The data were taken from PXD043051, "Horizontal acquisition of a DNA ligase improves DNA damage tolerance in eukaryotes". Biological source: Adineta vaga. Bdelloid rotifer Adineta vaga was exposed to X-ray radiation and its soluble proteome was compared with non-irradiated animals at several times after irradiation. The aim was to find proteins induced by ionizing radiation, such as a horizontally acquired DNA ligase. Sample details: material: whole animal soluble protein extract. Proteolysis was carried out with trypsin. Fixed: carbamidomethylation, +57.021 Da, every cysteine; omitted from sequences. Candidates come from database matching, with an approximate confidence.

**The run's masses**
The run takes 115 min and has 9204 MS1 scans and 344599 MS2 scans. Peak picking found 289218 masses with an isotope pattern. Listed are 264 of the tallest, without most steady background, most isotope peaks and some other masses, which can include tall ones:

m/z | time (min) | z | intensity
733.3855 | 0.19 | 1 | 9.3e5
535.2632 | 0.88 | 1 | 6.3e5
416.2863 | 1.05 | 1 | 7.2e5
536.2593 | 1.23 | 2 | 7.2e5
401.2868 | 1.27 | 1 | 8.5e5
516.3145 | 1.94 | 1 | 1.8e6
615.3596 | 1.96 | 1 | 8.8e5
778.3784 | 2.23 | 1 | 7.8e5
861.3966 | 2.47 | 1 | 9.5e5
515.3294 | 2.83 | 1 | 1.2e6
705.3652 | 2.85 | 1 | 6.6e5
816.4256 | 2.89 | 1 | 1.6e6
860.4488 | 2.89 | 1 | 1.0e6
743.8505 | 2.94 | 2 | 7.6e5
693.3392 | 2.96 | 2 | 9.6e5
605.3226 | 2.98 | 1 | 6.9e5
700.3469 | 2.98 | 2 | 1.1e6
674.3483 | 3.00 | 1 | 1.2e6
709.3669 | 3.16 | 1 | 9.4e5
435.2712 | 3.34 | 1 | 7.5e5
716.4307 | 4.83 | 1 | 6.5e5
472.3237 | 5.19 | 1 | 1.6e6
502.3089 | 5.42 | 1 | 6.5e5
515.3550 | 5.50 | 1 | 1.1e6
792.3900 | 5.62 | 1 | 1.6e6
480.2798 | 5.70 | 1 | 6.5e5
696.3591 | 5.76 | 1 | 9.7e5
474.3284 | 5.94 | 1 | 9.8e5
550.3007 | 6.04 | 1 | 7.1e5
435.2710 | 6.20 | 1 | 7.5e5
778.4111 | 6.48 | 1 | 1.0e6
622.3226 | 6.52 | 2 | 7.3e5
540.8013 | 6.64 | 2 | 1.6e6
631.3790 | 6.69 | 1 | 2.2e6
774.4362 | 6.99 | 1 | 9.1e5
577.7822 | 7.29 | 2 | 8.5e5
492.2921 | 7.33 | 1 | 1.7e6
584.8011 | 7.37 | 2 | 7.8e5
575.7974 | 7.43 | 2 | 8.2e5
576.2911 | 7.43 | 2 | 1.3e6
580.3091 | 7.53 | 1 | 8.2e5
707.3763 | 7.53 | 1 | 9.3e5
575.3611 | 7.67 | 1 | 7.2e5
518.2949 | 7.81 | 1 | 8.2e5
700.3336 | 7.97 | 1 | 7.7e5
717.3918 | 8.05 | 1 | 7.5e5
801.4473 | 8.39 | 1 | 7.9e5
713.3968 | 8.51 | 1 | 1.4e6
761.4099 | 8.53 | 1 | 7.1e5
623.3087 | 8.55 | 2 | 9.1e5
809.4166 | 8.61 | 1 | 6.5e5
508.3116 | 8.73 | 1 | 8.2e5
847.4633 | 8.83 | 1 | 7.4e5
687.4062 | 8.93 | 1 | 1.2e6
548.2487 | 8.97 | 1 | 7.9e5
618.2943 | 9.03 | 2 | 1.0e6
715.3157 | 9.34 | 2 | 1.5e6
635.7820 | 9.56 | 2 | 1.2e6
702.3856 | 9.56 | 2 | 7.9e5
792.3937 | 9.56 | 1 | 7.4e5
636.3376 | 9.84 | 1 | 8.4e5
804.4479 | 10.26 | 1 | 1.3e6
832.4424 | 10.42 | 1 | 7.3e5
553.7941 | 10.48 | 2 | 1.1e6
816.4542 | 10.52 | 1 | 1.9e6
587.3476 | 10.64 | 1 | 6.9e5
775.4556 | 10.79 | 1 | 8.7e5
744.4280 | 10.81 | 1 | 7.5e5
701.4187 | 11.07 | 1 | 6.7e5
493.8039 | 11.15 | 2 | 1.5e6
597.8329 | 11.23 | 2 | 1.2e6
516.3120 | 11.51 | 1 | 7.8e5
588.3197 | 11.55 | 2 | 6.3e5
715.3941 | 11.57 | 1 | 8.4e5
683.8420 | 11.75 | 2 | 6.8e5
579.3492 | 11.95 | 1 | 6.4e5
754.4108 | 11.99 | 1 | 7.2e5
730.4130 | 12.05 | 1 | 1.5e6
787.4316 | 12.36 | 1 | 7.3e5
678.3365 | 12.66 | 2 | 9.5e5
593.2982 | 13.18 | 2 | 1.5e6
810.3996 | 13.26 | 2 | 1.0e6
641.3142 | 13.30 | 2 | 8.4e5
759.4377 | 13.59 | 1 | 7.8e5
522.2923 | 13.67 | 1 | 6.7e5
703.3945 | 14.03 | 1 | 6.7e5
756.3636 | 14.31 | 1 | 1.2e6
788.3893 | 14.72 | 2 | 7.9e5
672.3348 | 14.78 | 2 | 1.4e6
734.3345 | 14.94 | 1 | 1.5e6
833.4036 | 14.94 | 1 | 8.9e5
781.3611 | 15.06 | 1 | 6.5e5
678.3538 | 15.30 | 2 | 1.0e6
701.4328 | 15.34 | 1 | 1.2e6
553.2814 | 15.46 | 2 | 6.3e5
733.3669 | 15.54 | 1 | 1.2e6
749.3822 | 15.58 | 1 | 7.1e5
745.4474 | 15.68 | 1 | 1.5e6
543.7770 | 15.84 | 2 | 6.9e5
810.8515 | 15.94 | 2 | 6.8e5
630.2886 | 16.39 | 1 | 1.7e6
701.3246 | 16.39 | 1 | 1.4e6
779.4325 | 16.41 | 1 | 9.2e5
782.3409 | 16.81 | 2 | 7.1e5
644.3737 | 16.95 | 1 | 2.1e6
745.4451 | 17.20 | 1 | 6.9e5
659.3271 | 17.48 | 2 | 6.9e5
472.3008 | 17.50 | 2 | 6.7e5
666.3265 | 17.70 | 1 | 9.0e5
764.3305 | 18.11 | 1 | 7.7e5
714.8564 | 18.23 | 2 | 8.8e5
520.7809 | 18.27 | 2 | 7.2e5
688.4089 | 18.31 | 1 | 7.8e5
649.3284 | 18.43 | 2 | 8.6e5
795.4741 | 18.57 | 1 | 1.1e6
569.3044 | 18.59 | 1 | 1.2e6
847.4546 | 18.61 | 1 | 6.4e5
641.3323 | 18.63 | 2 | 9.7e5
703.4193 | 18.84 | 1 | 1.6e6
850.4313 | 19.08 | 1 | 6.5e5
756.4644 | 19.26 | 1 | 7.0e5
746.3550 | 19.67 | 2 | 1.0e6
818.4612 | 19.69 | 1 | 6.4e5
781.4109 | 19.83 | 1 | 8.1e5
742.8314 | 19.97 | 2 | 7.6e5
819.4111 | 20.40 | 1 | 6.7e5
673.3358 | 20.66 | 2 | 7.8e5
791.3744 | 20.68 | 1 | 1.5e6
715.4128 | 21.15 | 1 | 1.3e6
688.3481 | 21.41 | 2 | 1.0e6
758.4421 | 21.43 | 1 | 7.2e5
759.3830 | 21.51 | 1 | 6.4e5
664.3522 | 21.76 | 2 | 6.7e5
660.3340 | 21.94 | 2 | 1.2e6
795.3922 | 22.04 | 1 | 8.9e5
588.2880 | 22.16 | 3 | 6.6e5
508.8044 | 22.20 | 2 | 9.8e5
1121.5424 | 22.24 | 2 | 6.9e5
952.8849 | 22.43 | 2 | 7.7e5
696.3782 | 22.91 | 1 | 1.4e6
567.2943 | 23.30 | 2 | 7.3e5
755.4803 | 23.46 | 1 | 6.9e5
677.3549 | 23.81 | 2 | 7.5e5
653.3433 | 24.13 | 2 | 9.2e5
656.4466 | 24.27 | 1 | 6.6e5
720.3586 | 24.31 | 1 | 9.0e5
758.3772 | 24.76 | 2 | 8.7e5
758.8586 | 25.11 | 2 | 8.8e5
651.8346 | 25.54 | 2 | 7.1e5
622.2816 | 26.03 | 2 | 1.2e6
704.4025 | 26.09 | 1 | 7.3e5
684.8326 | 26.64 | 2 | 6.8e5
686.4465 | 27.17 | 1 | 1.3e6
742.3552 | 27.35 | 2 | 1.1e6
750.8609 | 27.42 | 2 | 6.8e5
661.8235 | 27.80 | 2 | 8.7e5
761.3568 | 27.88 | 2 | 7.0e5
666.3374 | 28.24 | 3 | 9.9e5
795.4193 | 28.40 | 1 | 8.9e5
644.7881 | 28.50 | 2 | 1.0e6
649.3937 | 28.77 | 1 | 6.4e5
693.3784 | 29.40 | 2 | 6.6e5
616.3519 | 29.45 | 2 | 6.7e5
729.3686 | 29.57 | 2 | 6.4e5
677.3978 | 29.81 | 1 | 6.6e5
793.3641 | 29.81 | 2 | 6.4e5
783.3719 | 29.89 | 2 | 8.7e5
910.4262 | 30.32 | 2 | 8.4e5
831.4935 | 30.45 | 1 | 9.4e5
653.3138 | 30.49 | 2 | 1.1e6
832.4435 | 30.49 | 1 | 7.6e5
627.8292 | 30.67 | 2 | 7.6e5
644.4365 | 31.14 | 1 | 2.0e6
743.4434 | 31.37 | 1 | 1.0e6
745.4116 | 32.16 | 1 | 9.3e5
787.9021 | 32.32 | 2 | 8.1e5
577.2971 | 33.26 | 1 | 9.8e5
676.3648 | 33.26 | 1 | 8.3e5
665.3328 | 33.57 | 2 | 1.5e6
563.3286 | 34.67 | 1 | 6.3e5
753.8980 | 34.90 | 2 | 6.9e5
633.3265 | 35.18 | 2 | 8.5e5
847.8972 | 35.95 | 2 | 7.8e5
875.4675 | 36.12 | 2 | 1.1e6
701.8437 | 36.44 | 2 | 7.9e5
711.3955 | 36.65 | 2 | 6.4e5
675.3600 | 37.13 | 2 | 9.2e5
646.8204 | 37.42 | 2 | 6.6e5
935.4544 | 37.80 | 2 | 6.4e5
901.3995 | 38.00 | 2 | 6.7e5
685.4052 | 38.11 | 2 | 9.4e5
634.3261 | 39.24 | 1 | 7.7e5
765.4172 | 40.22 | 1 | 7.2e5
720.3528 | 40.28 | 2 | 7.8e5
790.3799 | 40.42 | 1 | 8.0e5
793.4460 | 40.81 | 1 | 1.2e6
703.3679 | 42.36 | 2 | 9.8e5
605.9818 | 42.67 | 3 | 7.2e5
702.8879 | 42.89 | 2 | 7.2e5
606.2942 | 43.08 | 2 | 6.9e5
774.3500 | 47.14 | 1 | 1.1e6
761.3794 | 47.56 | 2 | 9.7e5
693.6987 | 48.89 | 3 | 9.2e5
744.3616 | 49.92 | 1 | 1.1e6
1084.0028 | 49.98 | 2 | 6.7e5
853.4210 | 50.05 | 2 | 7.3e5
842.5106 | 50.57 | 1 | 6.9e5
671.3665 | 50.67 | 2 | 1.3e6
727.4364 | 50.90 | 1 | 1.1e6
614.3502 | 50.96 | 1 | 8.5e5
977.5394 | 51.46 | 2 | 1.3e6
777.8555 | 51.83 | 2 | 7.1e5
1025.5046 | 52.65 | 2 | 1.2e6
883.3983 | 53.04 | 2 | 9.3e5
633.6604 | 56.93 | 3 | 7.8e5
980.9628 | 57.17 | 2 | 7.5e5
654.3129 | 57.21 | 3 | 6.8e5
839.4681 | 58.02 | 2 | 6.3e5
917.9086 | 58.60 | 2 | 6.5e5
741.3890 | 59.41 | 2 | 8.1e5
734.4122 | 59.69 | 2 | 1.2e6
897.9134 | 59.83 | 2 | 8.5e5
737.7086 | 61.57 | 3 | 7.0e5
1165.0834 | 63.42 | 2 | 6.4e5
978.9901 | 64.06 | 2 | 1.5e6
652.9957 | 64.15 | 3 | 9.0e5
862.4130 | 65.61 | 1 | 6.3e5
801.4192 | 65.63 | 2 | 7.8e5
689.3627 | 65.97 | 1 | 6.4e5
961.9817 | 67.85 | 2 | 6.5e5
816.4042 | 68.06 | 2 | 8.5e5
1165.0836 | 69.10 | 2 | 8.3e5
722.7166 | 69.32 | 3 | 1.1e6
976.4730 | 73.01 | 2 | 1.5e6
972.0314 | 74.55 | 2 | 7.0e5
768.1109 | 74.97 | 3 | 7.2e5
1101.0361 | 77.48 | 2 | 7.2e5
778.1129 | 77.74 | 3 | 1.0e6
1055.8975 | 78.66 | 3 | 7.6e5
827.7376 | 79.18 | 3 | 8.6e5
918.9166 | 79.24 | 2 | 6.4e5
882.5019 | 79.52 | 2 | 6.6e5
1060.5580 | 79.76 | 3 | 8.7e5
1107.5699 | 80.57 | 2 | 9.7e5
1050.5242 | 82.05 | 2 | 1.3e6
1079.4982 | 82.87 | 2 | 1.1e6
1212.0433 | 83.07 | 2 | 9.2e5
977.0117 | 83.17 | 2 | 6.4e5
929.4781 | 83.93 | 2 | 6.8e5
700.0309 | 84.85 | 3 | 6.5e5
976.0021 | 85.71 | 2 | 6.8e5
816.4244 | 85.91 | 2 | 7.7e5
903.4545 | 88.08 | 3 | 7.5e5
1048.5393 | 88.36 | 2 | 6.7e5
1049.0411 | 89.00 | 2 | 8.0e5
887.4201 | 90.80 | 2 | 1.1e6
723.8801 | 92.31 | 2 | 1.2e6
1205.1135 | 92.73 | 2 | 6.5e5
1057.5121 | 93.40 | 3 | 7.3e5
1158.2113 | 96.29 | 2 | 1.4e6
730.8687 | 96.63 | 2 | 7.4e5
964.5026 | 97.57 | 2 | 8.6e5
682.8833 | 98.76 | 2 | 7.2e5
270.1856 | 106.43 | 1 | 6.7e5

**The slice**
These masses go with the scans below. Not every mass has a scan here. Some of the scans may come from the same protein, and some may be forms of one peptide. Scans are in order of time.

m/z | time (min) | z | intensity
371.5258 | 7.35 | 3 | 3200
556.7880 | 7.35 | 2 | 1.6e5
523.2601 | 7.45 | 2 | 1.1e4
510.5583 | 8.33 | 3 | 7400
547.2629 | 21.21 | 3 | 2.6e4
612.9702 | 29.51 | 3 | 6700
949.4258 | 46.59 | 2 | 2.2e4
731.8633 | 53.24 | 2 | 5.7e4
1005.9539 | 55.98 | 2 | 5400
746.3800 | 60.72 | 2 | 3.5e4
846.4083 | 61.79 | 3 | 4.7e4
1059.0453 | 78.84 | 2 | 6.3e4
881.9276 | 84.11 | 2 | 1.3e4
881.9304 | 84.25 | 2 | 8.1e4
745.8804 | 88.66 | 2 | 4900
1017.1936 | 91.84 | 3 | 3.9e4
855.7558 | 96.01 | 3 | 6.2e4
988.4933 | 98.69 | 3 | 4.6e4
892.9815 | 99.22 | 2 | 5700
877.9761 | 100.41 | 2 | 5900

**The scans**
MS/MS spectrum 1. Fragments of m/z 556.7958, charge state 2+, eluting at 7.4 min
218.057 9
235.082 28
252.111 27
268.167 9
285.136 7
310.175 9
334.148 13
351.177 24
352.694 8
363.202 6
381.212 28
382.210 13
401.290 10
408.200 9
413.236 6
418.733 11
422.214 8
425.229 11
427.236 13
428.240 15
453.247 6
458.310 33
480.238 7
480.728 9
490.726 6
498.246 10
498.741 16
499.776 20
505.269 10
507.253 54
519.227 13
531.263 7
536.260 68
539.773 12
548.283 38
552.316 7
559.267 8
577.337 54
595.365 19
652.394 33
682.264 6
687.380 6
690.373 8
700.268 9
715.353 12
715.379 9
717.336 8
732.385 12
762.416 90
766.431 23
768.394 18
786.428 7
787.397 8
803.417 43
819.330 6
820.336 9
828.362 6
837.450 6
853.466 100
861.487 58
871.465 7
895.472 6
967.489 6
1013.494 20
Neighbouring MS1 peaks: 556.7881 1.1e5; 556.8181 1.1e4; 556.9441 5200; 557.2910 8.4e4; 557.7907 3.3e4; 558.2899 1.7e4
Assignments:
310.175,y2
381.212,y3
577.337,y5
762.416,y7
861.487,y8
499.776,y9(2+)
252.111,b2
351.177,b3
408.200,b4
536.260,b5
732.385,b7
803.417,b8
363.202,y3-H2O
235.082,b2-NH3
334.148,b3-NH3
519.227,b5-NH3
715.353,b7-NH3
548.283,prec-NH3(2+)
268.167,internal PVA
382.210,internal VGQP
422.214,internal HVGQ
Candidate: NHVGQPVAYK (99%)

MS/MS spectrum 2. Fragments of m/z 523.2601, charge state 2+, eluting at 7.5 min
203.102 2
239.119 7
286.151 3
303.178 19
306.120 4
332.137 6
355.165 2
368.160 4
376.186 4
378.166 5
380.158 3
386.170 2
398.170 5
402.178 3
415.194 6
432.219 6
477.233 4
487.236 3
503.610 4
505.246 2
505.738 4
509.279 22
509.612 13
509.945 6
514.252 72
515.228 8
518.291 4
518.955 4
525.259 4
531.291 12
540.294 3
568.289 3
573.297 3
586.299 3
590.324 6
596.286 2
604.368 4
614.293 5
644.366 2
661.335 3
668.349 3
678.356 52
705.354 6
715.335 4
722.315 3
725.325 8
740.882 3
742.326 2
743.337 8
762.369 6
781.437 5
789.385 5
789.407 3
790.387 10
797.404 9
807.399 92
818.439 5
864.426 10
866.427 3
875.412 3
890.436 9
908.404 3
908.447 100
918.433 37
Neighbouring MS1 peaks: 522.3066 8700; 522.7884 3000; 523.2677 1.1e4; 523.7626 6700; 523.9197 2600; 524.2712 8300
Assignments:
303.178,y2
432.219,y3
531.291,y4
678.356,y5
807.399,y6
908.447,y7
368.160,b3
515.228,b4
614.293,b5
743.337,b6
286.151,y2-NH3
415.194,y3-NH3
661.335,y5-NH3
789.385,y6-H2O
890.436,y7-H2O
596.286,b5-H2O
725.325,b6-H2O
586.299,a5
514.252,prec-H2O(2+)
376.186,internal EFV
378.166,internal TEF
477.233,internal TEFV
Candidate: HTEFVEQR (99%)

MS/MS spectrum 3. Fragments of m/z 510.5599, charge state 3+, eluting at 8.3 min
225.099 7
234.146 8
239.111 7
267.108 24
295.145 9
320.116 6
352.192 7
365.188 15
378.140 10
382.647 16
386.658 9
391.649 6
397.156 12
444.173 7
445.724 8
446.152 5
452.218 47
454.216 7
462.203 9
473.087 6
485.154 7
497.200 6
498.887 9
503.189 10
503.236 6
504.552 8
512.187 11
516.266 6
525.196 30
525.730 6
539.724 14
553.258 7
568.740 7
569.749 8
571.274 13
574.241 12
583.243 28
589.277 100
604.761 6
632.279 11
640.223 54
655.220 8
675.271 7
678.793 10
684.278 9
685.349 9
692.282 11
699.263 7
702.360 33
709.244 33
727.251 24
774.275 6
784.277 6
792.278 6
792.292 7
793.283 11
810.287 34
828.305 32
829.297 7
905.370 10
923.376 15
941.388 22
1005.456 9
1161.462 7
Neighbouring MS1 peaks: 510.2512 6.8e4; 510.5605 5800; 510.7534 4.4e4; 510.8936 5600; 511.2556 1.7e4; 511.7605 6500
Assignments: no ion series assigned
Candidate: no confident match

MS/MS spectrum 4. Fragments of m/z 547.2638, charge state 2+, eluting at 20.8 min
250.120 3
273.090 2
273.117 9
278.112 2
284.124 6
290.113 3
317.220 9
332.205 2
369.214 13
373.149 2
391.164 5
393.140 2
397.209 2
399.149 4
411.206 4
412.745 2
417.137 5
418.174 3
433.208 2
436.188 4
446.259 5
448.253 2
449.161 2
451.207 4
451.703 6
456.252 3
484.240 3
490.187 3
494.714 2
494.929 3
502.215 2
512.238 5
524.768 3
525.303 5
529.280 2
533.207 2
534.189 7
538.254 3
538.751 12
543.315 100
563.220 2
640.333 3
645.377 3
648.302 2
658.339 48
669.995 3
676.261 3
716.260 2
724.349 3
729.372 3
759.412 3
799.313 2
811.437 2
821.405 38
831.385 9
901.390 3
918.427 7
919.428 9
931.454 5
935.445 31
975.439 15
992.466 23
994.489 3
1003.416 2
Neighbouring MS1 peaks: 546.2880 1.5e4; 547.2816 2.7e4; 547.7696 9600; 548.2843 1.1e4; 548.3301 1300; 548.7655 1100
Assignments:
317.220,y3
446.259,y4
543.315,y5
658.339,y6
821.405,y7
411.206,y7(2+)
935.445,y8
273.117,b3
436.188,b4
525.303,y5-H2O
640.333,y6-H2O
918.427,y8-NH3
418.174,b4-H2O
533.207,b5-H2O
534.189,b5-NH3
538.254,prec-H2O(2+)
538.751,prec-NH3(2+)
250.120,internal NY-CO
278.112,internal NY
284.124,internal PEG
393.140,internal NYD
397.209,internal PEGI
399.149,internal DPEG
Candidate: SANYDPEGIK (99%)

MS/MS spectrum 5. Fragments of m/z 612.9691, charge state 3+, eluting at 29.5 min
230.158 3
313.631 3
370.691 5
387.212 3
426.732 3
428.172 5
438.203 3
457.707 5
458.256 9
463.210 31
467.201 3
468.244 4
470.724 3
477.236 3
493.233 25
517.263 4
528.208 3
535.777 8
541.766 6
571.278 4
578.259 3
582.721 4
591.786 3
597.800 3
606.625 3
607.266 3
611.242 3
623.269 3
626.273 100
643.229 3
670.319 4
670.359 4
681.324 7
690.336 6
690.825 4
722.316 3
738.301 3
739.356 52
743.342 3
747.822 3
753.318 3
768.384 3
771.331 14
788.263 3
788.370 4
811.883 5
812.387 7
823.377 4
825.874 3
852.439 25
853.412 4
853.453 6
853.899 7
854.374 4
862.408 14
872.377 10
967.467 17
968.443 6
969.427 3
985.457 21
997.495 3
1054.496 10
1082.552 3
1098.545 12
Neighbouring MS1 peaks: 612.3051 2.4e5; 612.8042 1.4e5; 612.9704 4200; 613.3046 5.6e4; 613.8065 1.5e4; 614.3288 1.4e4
Assignments: no ion series assigned
Candidate: no confident match

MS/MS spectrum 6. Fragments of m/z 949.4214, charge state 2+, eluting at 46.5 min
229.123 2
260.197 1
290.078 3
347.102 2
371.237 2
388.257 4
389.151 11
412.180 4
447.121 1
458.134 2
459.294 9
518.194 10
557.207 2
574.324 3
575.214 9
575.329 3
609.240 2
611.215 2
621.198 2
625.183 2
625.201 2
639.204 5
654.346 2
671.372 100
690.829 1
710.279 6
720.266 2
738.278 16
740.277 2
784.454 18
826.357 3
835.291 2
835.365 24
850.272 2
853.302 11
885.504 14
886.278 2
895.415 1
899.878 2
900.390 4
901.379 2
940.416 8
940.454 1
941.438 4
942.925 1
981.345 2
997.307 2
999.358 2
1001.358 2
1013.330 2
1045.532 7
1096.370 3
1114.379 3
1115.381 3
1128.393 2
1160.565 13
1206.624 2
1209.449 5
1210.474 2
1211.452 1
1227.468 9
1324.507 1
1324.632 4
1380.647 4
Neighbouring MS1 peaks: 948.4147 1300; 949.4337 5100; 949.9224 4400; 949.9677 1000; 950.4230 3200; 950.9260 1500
Assignments:
260.197,y2
388.257,y3
459.294,y4
574.324,y5
671.372,y6
784.454,y7
885.504,y8
1045.532,y9
1160.565,y10
1380.647,y12
690.829,y12(2+)
835.365,y14(2+)
899.878,y15(2+)
389.151,b3
518.194,b4
575.214,b5
738.278,b6
853.302,b7
1013.330,b8
1114.379,b9
1227.468,b10
1324.507,b11
654.346,y6-NH3
826.357,y14-H2O(2+)
557.207,b5-H2O
720.266,b6-H2O
835.291,b7-H2O
1096.370,b9-H2O
1209.449,b10-H2O
710.279,a6
940.416,prec-H2O(2+)
290.078,internal EC
347.102,internal CEG
1115.381,b9 iso1
Candidate: VECEGYDCTLPDAQIK (75%)

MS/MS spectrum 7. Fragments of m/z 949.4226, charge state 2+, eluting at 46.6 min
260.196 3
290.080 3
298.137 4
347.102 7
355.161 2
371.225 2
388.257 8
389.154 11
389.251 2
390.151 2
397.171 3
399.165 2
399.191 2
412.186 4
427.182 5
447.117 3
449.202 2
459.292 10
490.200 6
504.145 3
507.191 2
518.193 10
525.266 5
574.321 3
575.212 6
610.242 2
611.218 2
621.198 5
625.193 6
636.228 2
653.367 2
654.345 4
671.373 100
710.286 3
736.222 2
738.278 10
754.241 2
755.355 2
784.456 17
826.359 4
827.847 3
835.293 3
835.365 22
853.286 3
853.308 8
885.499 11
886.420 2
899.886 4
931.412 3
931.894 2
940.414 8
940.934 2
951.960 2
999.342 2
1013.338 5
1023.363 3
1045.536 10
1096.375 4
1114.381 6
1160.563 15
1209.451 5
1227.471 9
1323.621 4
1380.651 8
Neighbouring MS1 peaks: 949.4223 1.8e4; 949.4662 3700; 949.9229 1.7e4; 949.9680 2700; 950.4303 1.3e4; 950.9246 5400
Assignments:
260.196,y2
388.257,y3
459.292,y4
574.321,y5
671.373,y6
784.456,y7
885.499,y8
1045.536,y9
1160.563,y10
1323.621,y11
1380.651,y12
755.355,y13(2+)
835.365,y14(2+)
899.886,y15(2+)
389.154,b3
518.193,b4
575.212,b5
738.278,b6
853.308,b7
1013.338,b8
1114.381,b9
1227.471,b10
371.225,y3-NH3
653.367,y6-H2O
654.345,y6-NH3
826.359,y14-H2O(2+)
835.293,b7-H2O
1096.375,b9-H2O
1209.451,b10-H2O
490.200,a4
710.286,a6
940.414,prec-H2O(2+)
290.080,internal EC
347.102,internal CEG
412.186,internal PDAQ
525.266,internal PDAQI
Candidate: VECEGYDCTLPDAQIK (75%)

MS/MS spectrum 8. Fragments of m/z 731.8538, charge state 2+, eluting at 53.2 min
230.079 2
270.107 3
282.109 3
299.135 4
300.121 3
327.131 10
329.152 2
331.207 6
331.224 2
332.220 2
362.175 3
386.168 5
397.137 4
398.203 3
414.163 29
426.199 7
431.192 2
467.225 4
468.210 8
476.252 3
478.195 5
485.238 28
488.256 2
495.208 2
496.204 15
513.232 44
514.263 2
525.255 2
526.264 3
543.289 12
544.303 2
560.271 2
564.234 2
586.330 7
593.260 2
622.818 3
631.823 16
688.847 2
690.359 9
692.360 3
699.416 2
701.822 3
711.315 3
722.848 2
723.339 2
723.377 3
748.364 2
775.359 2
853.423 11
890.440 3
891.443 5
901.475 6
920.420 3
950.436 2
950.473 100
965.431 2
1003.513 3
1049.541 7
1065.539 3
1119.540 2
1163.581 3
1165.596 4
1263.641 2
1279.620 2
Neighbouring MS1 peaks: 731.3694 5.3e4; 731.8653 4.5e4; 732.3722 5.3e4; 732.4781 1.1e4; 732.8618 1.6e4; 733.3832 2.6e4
Assignments:
331.207,y3
543.289,y5
690.359,y6
853.423,y7
950.473,y8
1049.541,y9
1163.581,y10
300.121,b3
414.163,b4
513.232,b5
920.420,b8
526.264,y5-NH3
467.225,y8-NH3(2+)
282.109,b3-H2O
397.137,b4-NH3
496.204,b5-NH3
593.260,b6-NH3
386.168,a4
485.238,a5
722.848,prec-H2O(2+)
723.339,prec-NH3(2+)
230.079,internal N[Deamidated]N
270.107,internal PDG
327.131,internal PN[Deamidated]N
426.199,internal PN[Deamidated]NV
Candidate: SPN[Deamidated]NVPYFPDGVR (90%)

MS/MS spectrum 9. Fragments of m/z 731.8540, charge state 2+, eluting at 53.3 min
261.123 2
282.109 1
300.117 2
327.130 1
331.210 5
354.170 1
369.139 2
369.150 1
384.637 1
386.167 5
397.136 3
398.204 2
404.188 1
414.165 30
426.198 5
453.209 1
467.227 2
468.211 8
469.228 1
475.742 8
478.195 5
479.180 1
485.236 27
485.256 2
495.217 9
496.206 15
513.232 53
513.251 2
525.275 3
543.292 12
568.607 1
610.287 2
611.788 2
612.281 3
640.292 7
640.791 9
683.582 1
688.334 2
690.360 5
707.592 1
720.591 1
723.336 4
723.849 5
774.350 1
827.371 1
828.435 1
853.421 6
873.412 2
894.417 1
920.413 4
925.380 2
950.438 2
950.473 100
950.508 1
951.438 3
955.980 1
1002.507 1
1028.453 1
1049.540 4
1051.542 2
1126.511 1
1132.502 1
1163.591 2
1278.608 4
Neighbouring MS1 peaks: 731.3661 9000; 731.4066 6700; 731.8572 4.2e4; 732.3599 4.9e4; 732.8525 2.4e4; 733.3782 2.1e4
The same precursor as scan 8 and at about the same time. Shared peaks include that scan's b8, y3, y5, y6, y7, y8, y9 and y10.
Assignments:
331.210,y3
543.292,y5
690.360,y6
853.421,y7
950.473,y8
475.742,y8(2+)
1049.540,y9
525.275,y9(2+)
1163.591,y10
1278.608,y11
688.334,y12(2+)
300.117,b3
414.165,b4
513.232,b5
610.287,b6
920.413,b8
1132.502,b10
467.227,y8-NH3(2+)
282.109,b3-H2O
397.136,b4-NH3
495.217,b5-H2O
496.206,b5-NH3
386.167,a4
485.236,a5
723.336,prec-NH3(2+)
261.123,internal PY
327.130,internal PN[Deamidated]N
426.198,internal PN[Deamidated]NV
Candidate: SPN[Deamidated]NVPYFPDGVR (98%)

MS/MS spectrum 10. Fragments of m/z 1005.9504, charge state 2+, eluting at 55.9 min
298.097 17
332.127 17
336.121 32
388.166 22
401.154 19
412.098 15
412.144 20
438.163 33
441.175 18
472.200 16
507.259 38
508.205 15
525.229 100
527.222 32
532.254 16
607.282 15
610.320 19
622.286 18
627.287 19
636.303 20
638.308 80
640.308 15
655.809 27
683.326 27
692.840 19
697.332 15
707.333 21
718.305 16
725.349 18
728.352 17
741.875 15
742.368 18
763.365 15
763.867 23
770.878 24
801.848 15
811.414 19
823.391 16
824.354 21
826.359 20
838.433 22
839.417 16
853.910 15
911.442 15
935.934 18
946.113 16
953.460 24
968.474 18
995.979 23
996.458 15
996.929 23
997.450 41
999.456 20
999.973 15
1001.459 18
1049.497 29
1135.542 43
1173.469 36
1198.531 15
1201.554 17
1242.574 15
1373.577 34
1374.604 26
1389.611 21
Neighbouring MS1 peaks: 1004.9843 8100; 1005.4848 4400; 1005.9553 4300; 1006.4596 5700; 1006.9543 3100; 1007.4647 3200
Assignments: no ion series assigned
Candidate: not identified

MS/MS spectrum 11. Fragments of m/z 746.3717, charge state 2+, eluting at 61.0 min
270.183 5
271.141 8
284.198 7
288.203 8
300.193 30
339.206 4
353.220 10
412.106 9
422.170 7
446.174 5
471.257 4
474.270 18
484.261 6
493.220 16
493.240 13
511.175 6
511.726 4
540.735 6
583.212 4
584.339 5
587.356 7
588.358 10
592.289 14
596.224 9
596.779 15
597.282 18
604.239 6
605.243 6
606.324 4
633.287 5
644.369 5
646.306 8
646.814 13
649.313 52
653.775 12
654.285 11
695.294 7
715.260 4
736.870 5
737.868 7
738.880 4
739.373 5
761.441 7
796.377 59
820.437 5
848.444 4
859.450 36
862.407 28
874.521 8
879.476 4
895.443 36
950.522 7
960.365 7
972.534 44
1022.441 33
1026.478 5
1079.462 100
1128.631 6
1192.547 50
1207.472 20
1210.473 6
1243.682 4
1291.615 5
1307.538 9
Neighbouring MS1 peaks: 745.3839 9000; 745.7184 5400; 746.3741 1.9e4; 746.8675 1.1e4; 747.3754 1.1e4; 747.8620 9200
Assignments:
288.203,y2
474.270,y4
587.356,y5
862.407,y7
1022.441,y8
511.726,y8(2+)
1079.462,y9
1192.547,y10
596.779,y10(2+)
1291.615,y11
646.306,y11(2+)
300.193,b3
737.868,prec-NH3(2+)
270.183,internal VLG
446.174,internal LGCD
597.282,y10(2+) iso1
Candidate: SLVLGCDCLGEIR (99%)

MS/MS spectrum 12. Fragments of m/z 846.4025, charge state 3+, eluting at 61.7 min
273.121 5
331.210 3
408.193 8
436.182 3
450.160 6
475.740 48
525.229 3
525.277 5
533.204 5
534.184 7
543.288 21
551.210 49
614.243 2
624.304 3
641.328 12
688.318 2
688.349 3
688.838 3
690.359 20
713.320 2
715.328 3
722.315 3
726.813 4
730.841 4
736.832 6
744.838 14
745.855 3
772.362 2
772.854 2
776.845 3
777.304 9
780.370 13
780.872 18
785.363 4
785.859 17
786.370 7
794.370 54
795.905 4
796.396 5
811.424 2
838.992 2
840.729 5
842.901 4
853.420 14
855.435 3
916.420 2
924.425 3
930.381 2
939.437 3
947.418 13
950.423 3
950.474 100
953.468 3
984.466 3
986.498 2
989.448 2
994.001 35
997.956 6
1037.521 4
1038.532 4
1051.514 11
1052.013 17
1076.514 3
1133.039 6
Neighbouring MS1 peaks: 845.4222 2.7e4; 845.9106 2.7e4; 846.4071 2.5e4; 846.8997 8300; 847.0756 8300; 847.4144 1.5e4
Relative to scan 9, this peptide measures about 1074.49 Da heavier. Recurring here: that scan's y3, y5, y6, y7, y8, y8(2+), y9(2+) and y12(2+).
Assignments:
331.210,y3
543.288,y5
690.359,y6
853.420,y7
950.474,y8
475.740,y8(2+)
525.277,y9(2+)
688.349,y12(2+)
795.905,y14(2+)
994.001,y18(2+)
1051.514,y19(2+)
1133.039,y20(2+)
273.121,b3
436.182,b4
551.210,b5
777.304,b7
947.418,b9
744.838,b14(2+)
794.370,b15(2+)
842.901,b16(2+)
924.425,b17(2+)
997.956,b18(2+)
533.204,b5-H2O
534.184,b5-NH3
930.381,b9-NH3
785.363,b15-H2O(2+)
785.859,b15-NH3(2+)
989.448,b18-NH3(2+)
840.729,prec-NH3(3+)
408.193,internal PYF
1052.013,y19(2+) iso1
Candidate: SANYDPEGIKSPN[Deamidated]NVPYFPDGVR (55%); SANYDPEGIKSPNN[Deamidated]VPYFPDGVR (45%)
These differ only in where the modification sits.

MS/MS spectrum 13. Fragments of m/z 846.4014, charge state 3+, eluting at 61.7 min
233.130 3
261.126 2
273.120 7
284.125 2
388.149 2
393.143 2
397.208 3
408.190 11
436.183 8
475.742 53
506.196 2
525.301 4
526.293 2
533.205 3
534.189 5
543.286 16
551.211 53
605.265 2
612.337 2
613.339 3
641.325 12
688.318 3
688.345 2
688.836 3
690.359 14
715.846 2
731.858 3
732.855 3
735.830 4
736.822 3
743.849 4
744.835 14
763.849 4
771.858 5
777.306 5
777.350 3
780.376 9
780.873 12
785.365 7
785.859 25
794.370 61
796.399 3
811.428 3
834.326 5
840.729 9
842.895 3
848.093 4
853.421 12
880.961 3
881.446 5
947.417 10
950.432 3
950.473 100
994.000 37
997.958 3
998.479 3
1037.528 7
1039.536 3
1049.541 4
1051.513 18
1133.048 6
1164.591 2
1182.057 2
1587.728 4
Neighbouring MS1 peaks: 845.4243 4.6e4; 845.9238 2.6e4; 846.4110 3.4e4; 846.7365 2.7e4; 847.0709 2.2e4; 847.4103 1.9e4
Against scan 9, this peptide measures about 1074.49 Da heavier. Recurring here: that scan's y5, y6, y7, y8, y8(2+), y9 and y12(2+). Moved by the same mass: that scan's b5 to 1587.728 (b15 here).
Assignments:
543.286,y5
690.359,y6
853.421,y7
950.473,y8
475.742,y8(2+)
1049.541,y9
688.345,y12(2+)
731.858,y13(2+)
880.961,y16(2+)
994.000,y18(2+)
1051.513,y19(2+)
1133.048,y20(2+)
273.120,b3
436.183,b4
551.211,b5
777.306,b7
834.326,b8
947.417,b9
744.835,b14(2+)
1587.728,b15
794.370,b15(2+)
842.895,b16(2+)
997.958,b18(2+)
1182.057,b22(2+)
533.205,b5-H2O
534.189,b5-NH3
735.830,b14-H2O(2+)
785.365,b15-H2O(2+)
785.859,b15-NH3(2+)
408.190,a4
840.729,prec-NH3(3+)
233.130,internal PY-CO
261.126,internal PY
284.125,internal PEG
393.143,internal NYD
397.208,internal PEGI
525.301,internal PEGIK
612.337,internal PEGIKS
Candidate: SANYDPEGIKSPN[Deamidated]NVPYFPDGVR (50%); SANYDPEGIKSPNN[Deamidated]VPYFPDGVR (45%)
These differ only in where the modification sits.

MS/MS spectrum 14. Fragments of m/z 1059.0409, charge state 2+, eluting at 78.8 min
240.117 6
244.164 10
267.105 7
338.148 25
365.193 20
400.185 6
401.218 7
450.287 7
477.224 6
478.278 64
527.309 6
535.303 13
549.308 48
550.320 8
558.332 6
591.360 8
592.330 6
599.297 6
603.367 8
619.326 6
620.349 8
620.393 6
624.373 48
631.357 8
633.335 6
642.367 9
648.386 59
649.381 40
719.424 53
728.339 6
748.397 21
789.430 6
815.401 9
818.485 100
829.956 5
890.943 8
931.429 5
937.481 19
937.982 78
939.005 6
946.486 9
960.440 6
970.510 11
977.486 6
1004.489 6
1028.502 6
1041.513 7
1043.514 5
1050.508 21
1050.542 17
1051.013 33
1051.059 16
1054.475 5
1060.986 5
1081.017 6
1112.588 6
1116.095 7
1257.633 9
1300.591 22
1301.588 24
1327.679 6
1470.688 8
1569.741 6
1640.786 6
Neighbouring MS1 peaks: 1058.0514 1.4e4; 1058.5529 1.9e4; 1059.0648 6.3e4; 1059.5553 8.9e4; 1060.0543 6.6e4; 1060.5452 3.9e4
Assignments:
244.164,y2
1257.633,y13
642.367,b6
789.430,b7
1050.542,prec-NH3(2+)
Candidate: LQPVGFFAGSAAMDVPPSTPK (40%)

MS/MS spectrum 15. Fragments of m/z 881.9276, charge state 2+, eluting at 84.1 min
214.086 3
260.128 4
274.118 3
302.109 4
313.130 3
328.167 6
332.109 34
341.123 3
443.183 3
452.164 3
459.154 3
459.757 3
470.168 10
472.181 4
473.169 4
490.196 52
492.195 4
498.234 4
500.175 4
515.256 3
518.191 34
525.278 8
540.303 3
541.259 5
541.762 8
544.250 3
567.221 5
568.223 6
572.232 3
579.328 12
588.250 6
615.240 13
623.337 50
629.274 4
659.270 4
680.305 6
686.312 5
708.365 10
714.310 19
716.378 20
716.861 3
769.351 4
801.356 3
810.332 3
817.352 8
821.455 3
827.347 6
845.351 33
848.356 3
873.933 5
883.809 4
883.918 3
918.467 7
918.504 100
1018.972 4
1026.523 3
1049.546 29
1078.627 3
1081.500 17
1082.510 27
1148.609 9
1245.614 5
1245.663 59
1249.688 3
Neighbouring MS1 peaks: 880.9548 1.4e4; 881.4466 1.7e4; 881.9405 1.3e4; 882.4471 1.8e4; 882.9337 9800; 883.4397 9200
Assignments:
579.328,y5
821.455,y7
918.504,y8
459.757,y8(2+)
1049.546,y9
525.278,y9(2+)
1148.609,y10
1245.663,y11
623.337,y11(2+)
716.378,y12(2+)
332.109,b3
518.191,b4
615.240,b5
714.310,b6
845.351,b7
500.175,b4-H2O
827.347,b7-H2O
490.196,a4
686.312,a6
817.352,a7
328.167,internal PVM
498.234,internal DWPV
540.303,internal PVE[Methyl]TV
Candidate: SEDWPVMPVE[Methyl]TVGFR (50%)

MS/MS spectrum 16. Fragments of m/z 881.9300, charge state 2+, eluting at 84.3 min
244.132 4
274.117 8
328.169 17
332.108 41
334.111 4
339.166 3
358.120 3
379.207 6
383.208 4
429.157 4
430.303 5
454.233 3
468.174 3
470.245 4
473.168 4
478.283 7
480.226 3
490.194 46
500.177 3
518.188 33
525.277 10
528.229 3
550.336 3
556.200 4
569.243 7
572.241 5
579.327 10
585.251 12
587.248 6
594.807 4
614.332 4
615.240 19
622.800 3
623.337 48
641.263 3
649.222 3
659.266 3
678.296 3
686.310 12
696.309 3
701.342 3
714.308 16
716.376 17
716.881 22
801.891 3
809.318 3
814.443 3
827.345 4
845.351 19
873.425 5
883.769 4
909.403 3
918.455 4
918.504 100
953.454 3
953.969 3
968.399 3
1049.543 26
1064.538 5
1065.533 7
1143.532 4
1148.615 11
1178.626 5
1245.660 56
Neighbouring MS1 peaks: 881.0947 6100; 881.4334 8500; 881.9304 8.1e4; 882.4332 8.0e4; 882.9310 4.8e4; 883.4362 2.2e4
Assignments:
379.207,y3
478.283,y4
579.327,y5
918.504,y8
1049.543,y9
525.277,y9(2+)
1148.615,y10
1245.660,y11
623.337,y11(2+)
716.376,y12(2+)
332.108,b3
518.188,b4
615.240,b5
714.308,b6
845.351,b7
614.332,y11-H2O(2+)
500.177,b4-H2O
827.345,b7-H2O
490.194,a4
587.248,a5
686.310,a6
328.169,internal PVM
383.208,internal WPV
716.881,y12(2+) iso1
Candidate: SEDWPVMPVE[Methyl]TVGFR (85%)

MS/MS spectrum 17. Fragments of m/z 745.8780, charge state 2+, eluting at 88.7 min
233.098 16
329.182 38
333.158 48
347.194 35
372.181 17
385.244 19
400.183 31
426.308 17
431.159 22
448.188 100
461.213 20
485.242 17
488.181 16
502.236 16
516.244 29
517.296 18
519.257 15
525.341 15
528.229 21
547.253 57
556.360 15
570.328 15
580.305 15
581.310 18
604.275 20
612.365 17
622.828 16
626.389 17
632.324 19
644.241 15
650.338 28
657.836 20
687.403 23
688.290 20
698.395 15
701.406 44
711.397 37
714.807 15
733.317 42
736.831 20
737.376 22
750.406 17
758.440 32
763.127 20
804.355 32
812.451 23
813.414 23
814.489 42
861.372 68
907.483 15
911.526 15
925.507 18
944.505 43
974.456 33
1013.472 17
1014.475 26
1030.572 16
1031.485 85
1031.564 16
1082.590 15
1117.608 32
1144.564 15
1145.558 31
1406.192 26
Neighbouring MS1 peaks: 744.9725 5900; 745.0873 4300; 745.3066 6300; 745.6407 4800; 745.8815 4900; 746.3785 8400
Assignments:
347.194,y3
517.296,y5
687.403,y7
758.440,y8
944.505,y10
333.158,b3
448.188,b4
547.253,b5
604.275,b6
733.317,b7
804.355,b8
861.372,b9
974.456,b10
1031.485,b11
1144.564,b12
329.182,y3-H2O
612.365,y6-H2O
431.159,b4-NH3
1013.472,b11-H2O
519.257,a5
737.376,prec-NH3(2+)
385.244,internal GLLT
Candidate: NAFDVGEAGLGLLTN (50%); NAFDVGEAGIGLLTN (50%)
I/L variants: identical fragment masses.

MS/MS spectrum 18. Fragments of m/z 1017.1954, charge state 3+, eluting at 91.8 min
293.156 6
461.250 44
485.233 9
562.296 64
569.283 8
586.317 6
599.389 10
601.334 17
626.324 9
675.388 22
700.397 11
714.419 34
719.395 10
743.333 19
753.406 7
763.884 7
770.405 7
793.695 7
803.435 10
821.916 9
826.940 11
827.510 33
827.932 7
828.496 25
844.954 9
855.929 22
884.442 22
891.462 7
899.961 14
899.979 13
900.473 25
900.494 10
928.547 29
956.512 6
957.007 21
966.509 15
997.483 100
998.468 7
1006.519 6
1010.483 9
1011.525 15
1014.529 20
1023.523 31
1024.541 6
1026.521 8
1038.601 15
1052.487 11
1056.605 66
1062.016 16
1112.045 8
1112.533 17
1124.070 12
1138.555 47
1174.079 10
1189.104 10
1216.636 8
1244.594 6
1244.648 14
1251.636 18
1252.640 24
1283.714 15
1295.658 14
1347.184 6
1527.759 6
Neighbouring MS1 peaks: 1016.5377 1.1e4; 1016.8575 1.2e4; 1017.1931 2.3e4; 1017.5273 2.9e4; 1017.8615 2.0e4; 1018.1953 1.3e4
Assignments:
461.250,y3
562.296,y4
675.388,y5
803.435,y6
966.509,y7
1023.523,y8
1138.555,y9
1251.636,y10
626.324,y10(2+)
763.884,y12(2+)
855.929,y14(2+)
884.442,y15(2+)
997.483,y17(2+)
1112.045,y19(2+)
899.961,b16(2+)
956.512,b17(2+)
1124.070,b20(2+)
1244.648,b22(2+)
826.940,b15-H2O(2+)
891.462,b16-NH3(2+)
1011.525,prec-NH3(3+)
1252.640,y10 iso1
Candidate: DLRPFVVTQPEGPSFQIDGYQITWQK (99%)

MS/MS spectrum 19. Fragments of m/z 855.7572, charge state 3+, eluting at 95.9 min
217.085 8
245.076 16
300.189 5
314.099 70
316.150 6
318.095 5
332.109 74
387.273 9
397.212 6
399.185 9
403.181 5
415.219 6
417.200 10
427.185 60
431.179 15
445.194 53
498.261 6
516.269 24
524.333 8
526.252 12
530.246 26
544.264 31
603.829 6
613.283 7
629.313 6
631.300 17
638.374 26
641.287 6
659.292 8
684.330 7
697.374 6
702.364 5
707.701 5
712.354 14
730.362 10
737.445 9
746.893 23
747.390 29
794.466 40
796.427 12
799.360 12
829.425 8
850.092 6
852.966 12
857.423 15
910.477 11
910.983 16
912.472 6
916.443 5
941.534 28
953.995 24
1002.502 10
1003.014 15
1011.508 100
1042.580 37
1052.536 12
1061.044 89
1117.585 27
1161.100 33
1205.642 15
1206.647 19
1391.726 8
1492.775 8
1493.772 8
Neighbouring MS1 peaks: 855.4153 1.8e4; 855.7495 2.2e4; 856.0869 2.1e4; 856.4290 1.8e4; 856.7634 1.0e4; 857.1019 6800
Assignments:
387.273,y3
524.333,y4
638.374,y5
737.445,y6
794.466,y7
941.534,y8
1042.580,y9
1205.642,y10
1391.726,y11
1492.775,y12
746.893,y12(2+)
796.427,y13(2+)
852.966,y14(2+)
910.477,y15(2+)
953.995,y16(2+)
1011.508,y17(2+)
1061.044,y18(2+)
1117.585,y19(2+)
1161.100,y20(2+)
245.076,b2
332.109,b3
445.194,b4
544.264,b5
659.292,b6
1002.502,y17-H2O(2+)
1052.536,y18-NH3(2+)
314.099,b3-H2O
427.185,b4-H2O
526.252,b5-H2O
217.085,a2
417.200,a4
516.269,a5
850.092,prec-NH3(3+)
316.150,internal SDL
318.095,internal DSD
415.219,internal SLVD
431.179,internal DSDL
747.390,y12(2+) iso1
910.983,y15(2+) iso1
1206.647,y10 iso1
1493.772,y12 iso1
Candidate: DESLVDSDLVTWYTFGVNHVVR[Methyl] (85%)

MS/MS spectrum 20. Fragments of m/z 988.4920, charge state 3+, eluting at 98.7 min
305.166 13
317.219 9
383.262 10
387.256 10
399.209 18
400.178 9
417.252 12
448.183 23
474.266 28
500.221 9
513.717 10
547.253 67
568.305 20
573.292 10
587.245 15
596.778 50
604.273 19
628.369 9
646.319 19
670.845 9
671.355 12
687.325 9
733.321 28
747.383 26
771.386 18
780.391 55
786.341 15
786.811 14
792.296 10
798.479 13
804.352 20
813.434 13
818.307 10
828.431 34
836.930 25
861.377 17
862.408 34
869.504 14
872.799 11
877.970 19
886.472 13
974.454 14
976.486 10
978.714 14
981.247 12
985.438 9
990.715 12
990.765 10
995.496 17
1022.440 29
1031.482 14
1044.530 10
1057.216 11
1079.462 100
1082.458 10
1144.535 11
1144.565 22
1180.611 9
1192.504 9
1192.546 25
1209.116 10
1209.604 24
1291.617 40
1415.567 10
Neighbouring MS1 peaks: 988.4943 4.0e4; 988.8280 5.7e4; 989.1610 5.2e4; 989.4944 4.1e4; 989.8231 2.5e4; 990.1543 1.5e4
Assignments:
417.252,y3
474.266,y4
747.383,y6
862.408,y7
1022.440,y8
1079.462,y9
1192.546,y10
596.778,y10(2+)
1291.617,y11
646.319,y11(2+)
1180.611,y22(2+)
1209.116,y23(2+)
448.183,b4
547.253,b5
604.273,b6
733.321,b7
804.352,b8
861.377,b9
974.454,b10
1031.482,b11
1144.565,b12
587.245,b6-NH3
786.341,b8-H2O
305.166,a3
Candidate: NAFDVGEAGLGLLTNSLVLGCDCLGEIR (50%); NAFDVGEAGIGLLTNSLVLGCDCLGEIR (50%)
I/L variants: identical fragment masses.

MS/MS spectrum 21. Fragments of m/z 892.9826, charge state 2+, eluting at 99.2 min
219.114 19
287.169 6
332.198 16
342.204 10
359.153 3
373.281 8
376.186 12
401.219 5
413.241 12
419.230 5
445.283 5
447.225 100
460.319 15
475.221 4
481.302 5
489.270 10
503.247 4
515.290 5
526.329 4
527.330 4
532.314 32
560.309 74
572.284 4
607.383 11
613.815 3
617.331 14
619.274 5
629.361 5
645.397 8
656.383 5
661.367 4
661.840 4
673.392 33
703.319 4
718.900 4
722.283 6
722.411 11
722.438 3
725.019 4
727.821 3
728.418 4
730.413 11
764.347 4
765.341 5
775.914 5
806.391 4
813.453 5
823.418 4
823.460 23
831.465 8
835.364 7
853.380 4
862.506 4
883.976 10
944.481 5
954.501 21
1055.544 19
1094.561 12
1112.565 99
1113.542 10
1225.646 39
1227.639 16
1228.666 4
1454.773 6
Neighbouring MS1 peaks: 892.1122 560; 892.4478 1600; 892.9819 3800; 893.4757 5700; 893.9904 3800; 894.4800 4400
Assignments: no ion series assigned
Candidate: no peptide assigned

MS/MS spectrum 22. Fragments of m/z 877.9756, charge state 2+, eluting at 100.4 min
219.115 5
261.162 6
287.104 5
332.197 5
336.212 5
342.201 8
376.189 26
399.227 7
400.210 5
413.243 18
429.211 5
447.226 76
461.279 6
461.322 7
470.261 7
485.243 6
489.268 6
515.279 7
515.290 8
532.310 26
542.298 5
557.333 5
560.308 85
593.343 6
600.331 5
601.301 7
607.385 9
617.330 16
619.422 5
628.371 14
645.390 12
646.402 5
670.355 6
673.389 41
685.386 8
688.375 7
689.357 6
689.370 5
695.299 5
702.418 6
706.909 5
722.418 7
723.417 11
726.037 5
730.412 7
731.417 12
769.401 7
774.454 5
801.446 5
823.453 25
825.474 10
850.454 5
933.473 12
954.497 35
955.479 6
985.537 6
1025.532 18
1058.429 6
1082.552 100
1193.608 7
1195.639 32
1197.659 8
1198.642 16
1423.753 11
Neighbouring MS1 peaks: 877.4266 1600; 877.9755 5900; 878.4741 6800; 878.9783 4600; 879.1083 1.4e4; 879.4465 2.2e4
Assignments:
607.385,y5
722.418,y6
823.453,y7
954.497,y8
1025.532,y9
1082.552,y10
1195.639,y11
1423.753,y13
219.115,b2
332.197,b3
447.226,b4
560.308,b5
673.389,b6
730.412,b7
801.446,b8
429.211,b4-H2O
542.298,b5-H2O
532.310,a5
702.418,a7
261.162,internal FI
342.201,internal IDI
376.189,internal FID
399.227,internal DILG
461.279,internal FSIL
489.268,internal FIDI
Candidate: AFIDILGAMTDFSILK (99%)

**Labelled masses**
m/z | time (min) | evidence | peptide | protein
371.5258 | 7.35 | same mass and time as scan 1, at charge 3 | NHVGQPVAYK | Amine oxidase (A0A814YZE4)
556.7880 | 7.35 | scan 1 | NHVGQPVAYK | Amine oxidase (A0A814YZE4)
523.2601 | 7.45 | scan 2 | HTEFVEQR | Amine oxidase (A0A814YZE4)
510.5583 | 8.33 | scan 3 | unassigned | -
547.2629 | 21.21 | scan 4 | SANYDPEGIK | Amine oxidase (A0A814YZE4)
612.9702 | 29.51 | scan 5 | unassigned | -
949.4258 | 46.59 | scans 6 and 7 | VECEGYDCTLPDAQIK (uncertain) | -
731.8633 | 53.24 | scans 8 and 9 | SPN[Deamidated]NVPYFPDGVR | Amine oxidase (A0A814YZE4)
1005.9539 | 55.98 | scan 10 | unassigned | -
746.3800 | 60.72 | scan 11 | SLVLGCDCLGEIR | Amine oxidase (A0A814YZE4)
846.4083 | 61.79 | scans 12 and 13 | SANYDPEGIKSPN[Deamidated]NVPYFPDGVR (site uncertain) | Amine oxidase (A0A814YZE4)
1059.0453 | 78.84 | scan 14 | LQPVGFFAGSAAMDVPPSTPK (only a guess) | a variant or close relative of Amine oxidase (A0A814YZE4), if the peptide is right
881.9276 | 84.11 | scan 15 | SEDWPVMPVE[Methyl]TVGFR (uncertain) | Amine oxidase (A0A814YZE4), if the peptide is right
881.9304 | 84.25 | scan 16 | SEDWPVMPVE[Methyl]TVGFR | Amine oxidase (A0A814YZE4)
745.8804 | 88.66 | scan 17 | NAFDVGEAGLGLLTN (I or L uncertain) | Amine oxidase (A0A814YZE4)
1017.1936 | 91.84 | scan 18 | DLRPFVVTQPEGPSFQIDGYQITWQK | Amine oxidase (A0A814YZE4)
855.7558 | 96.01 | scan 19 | DESLVDSDLVTWYTFGVNHVVR[Methyl] | Amine oxidase (A0A814YZE4)
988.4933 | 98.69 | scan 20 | NAFDVGEAGLGLLTNSLVLGCDCLGEIR (I or L uncertain) | Amine oxidase (A0A814YZE4)
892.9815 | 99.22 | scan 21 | unassigned | -
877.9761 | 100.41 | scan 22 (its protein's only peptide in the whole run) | AFIDILGAMTDFSILK | Major facilitator superfamily (MFS) profile domain-containing protein (A0A813PE70) (rests on one peptide)

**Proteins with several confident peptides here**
- Scans 1, 2, 4, 8, 9, 11, 12, 13, 16, 17, 18, 19 and 20: 11 peptides of Amine oxidase (XAT740_LOCUS25487, A0A814YZE4, Adineta ricciae). These scans cover residues 73-95, 97-122, 175-202, 235-242, 385-394 and 458-494 of its 525 residues. Scans 14 and 15 may belong here too.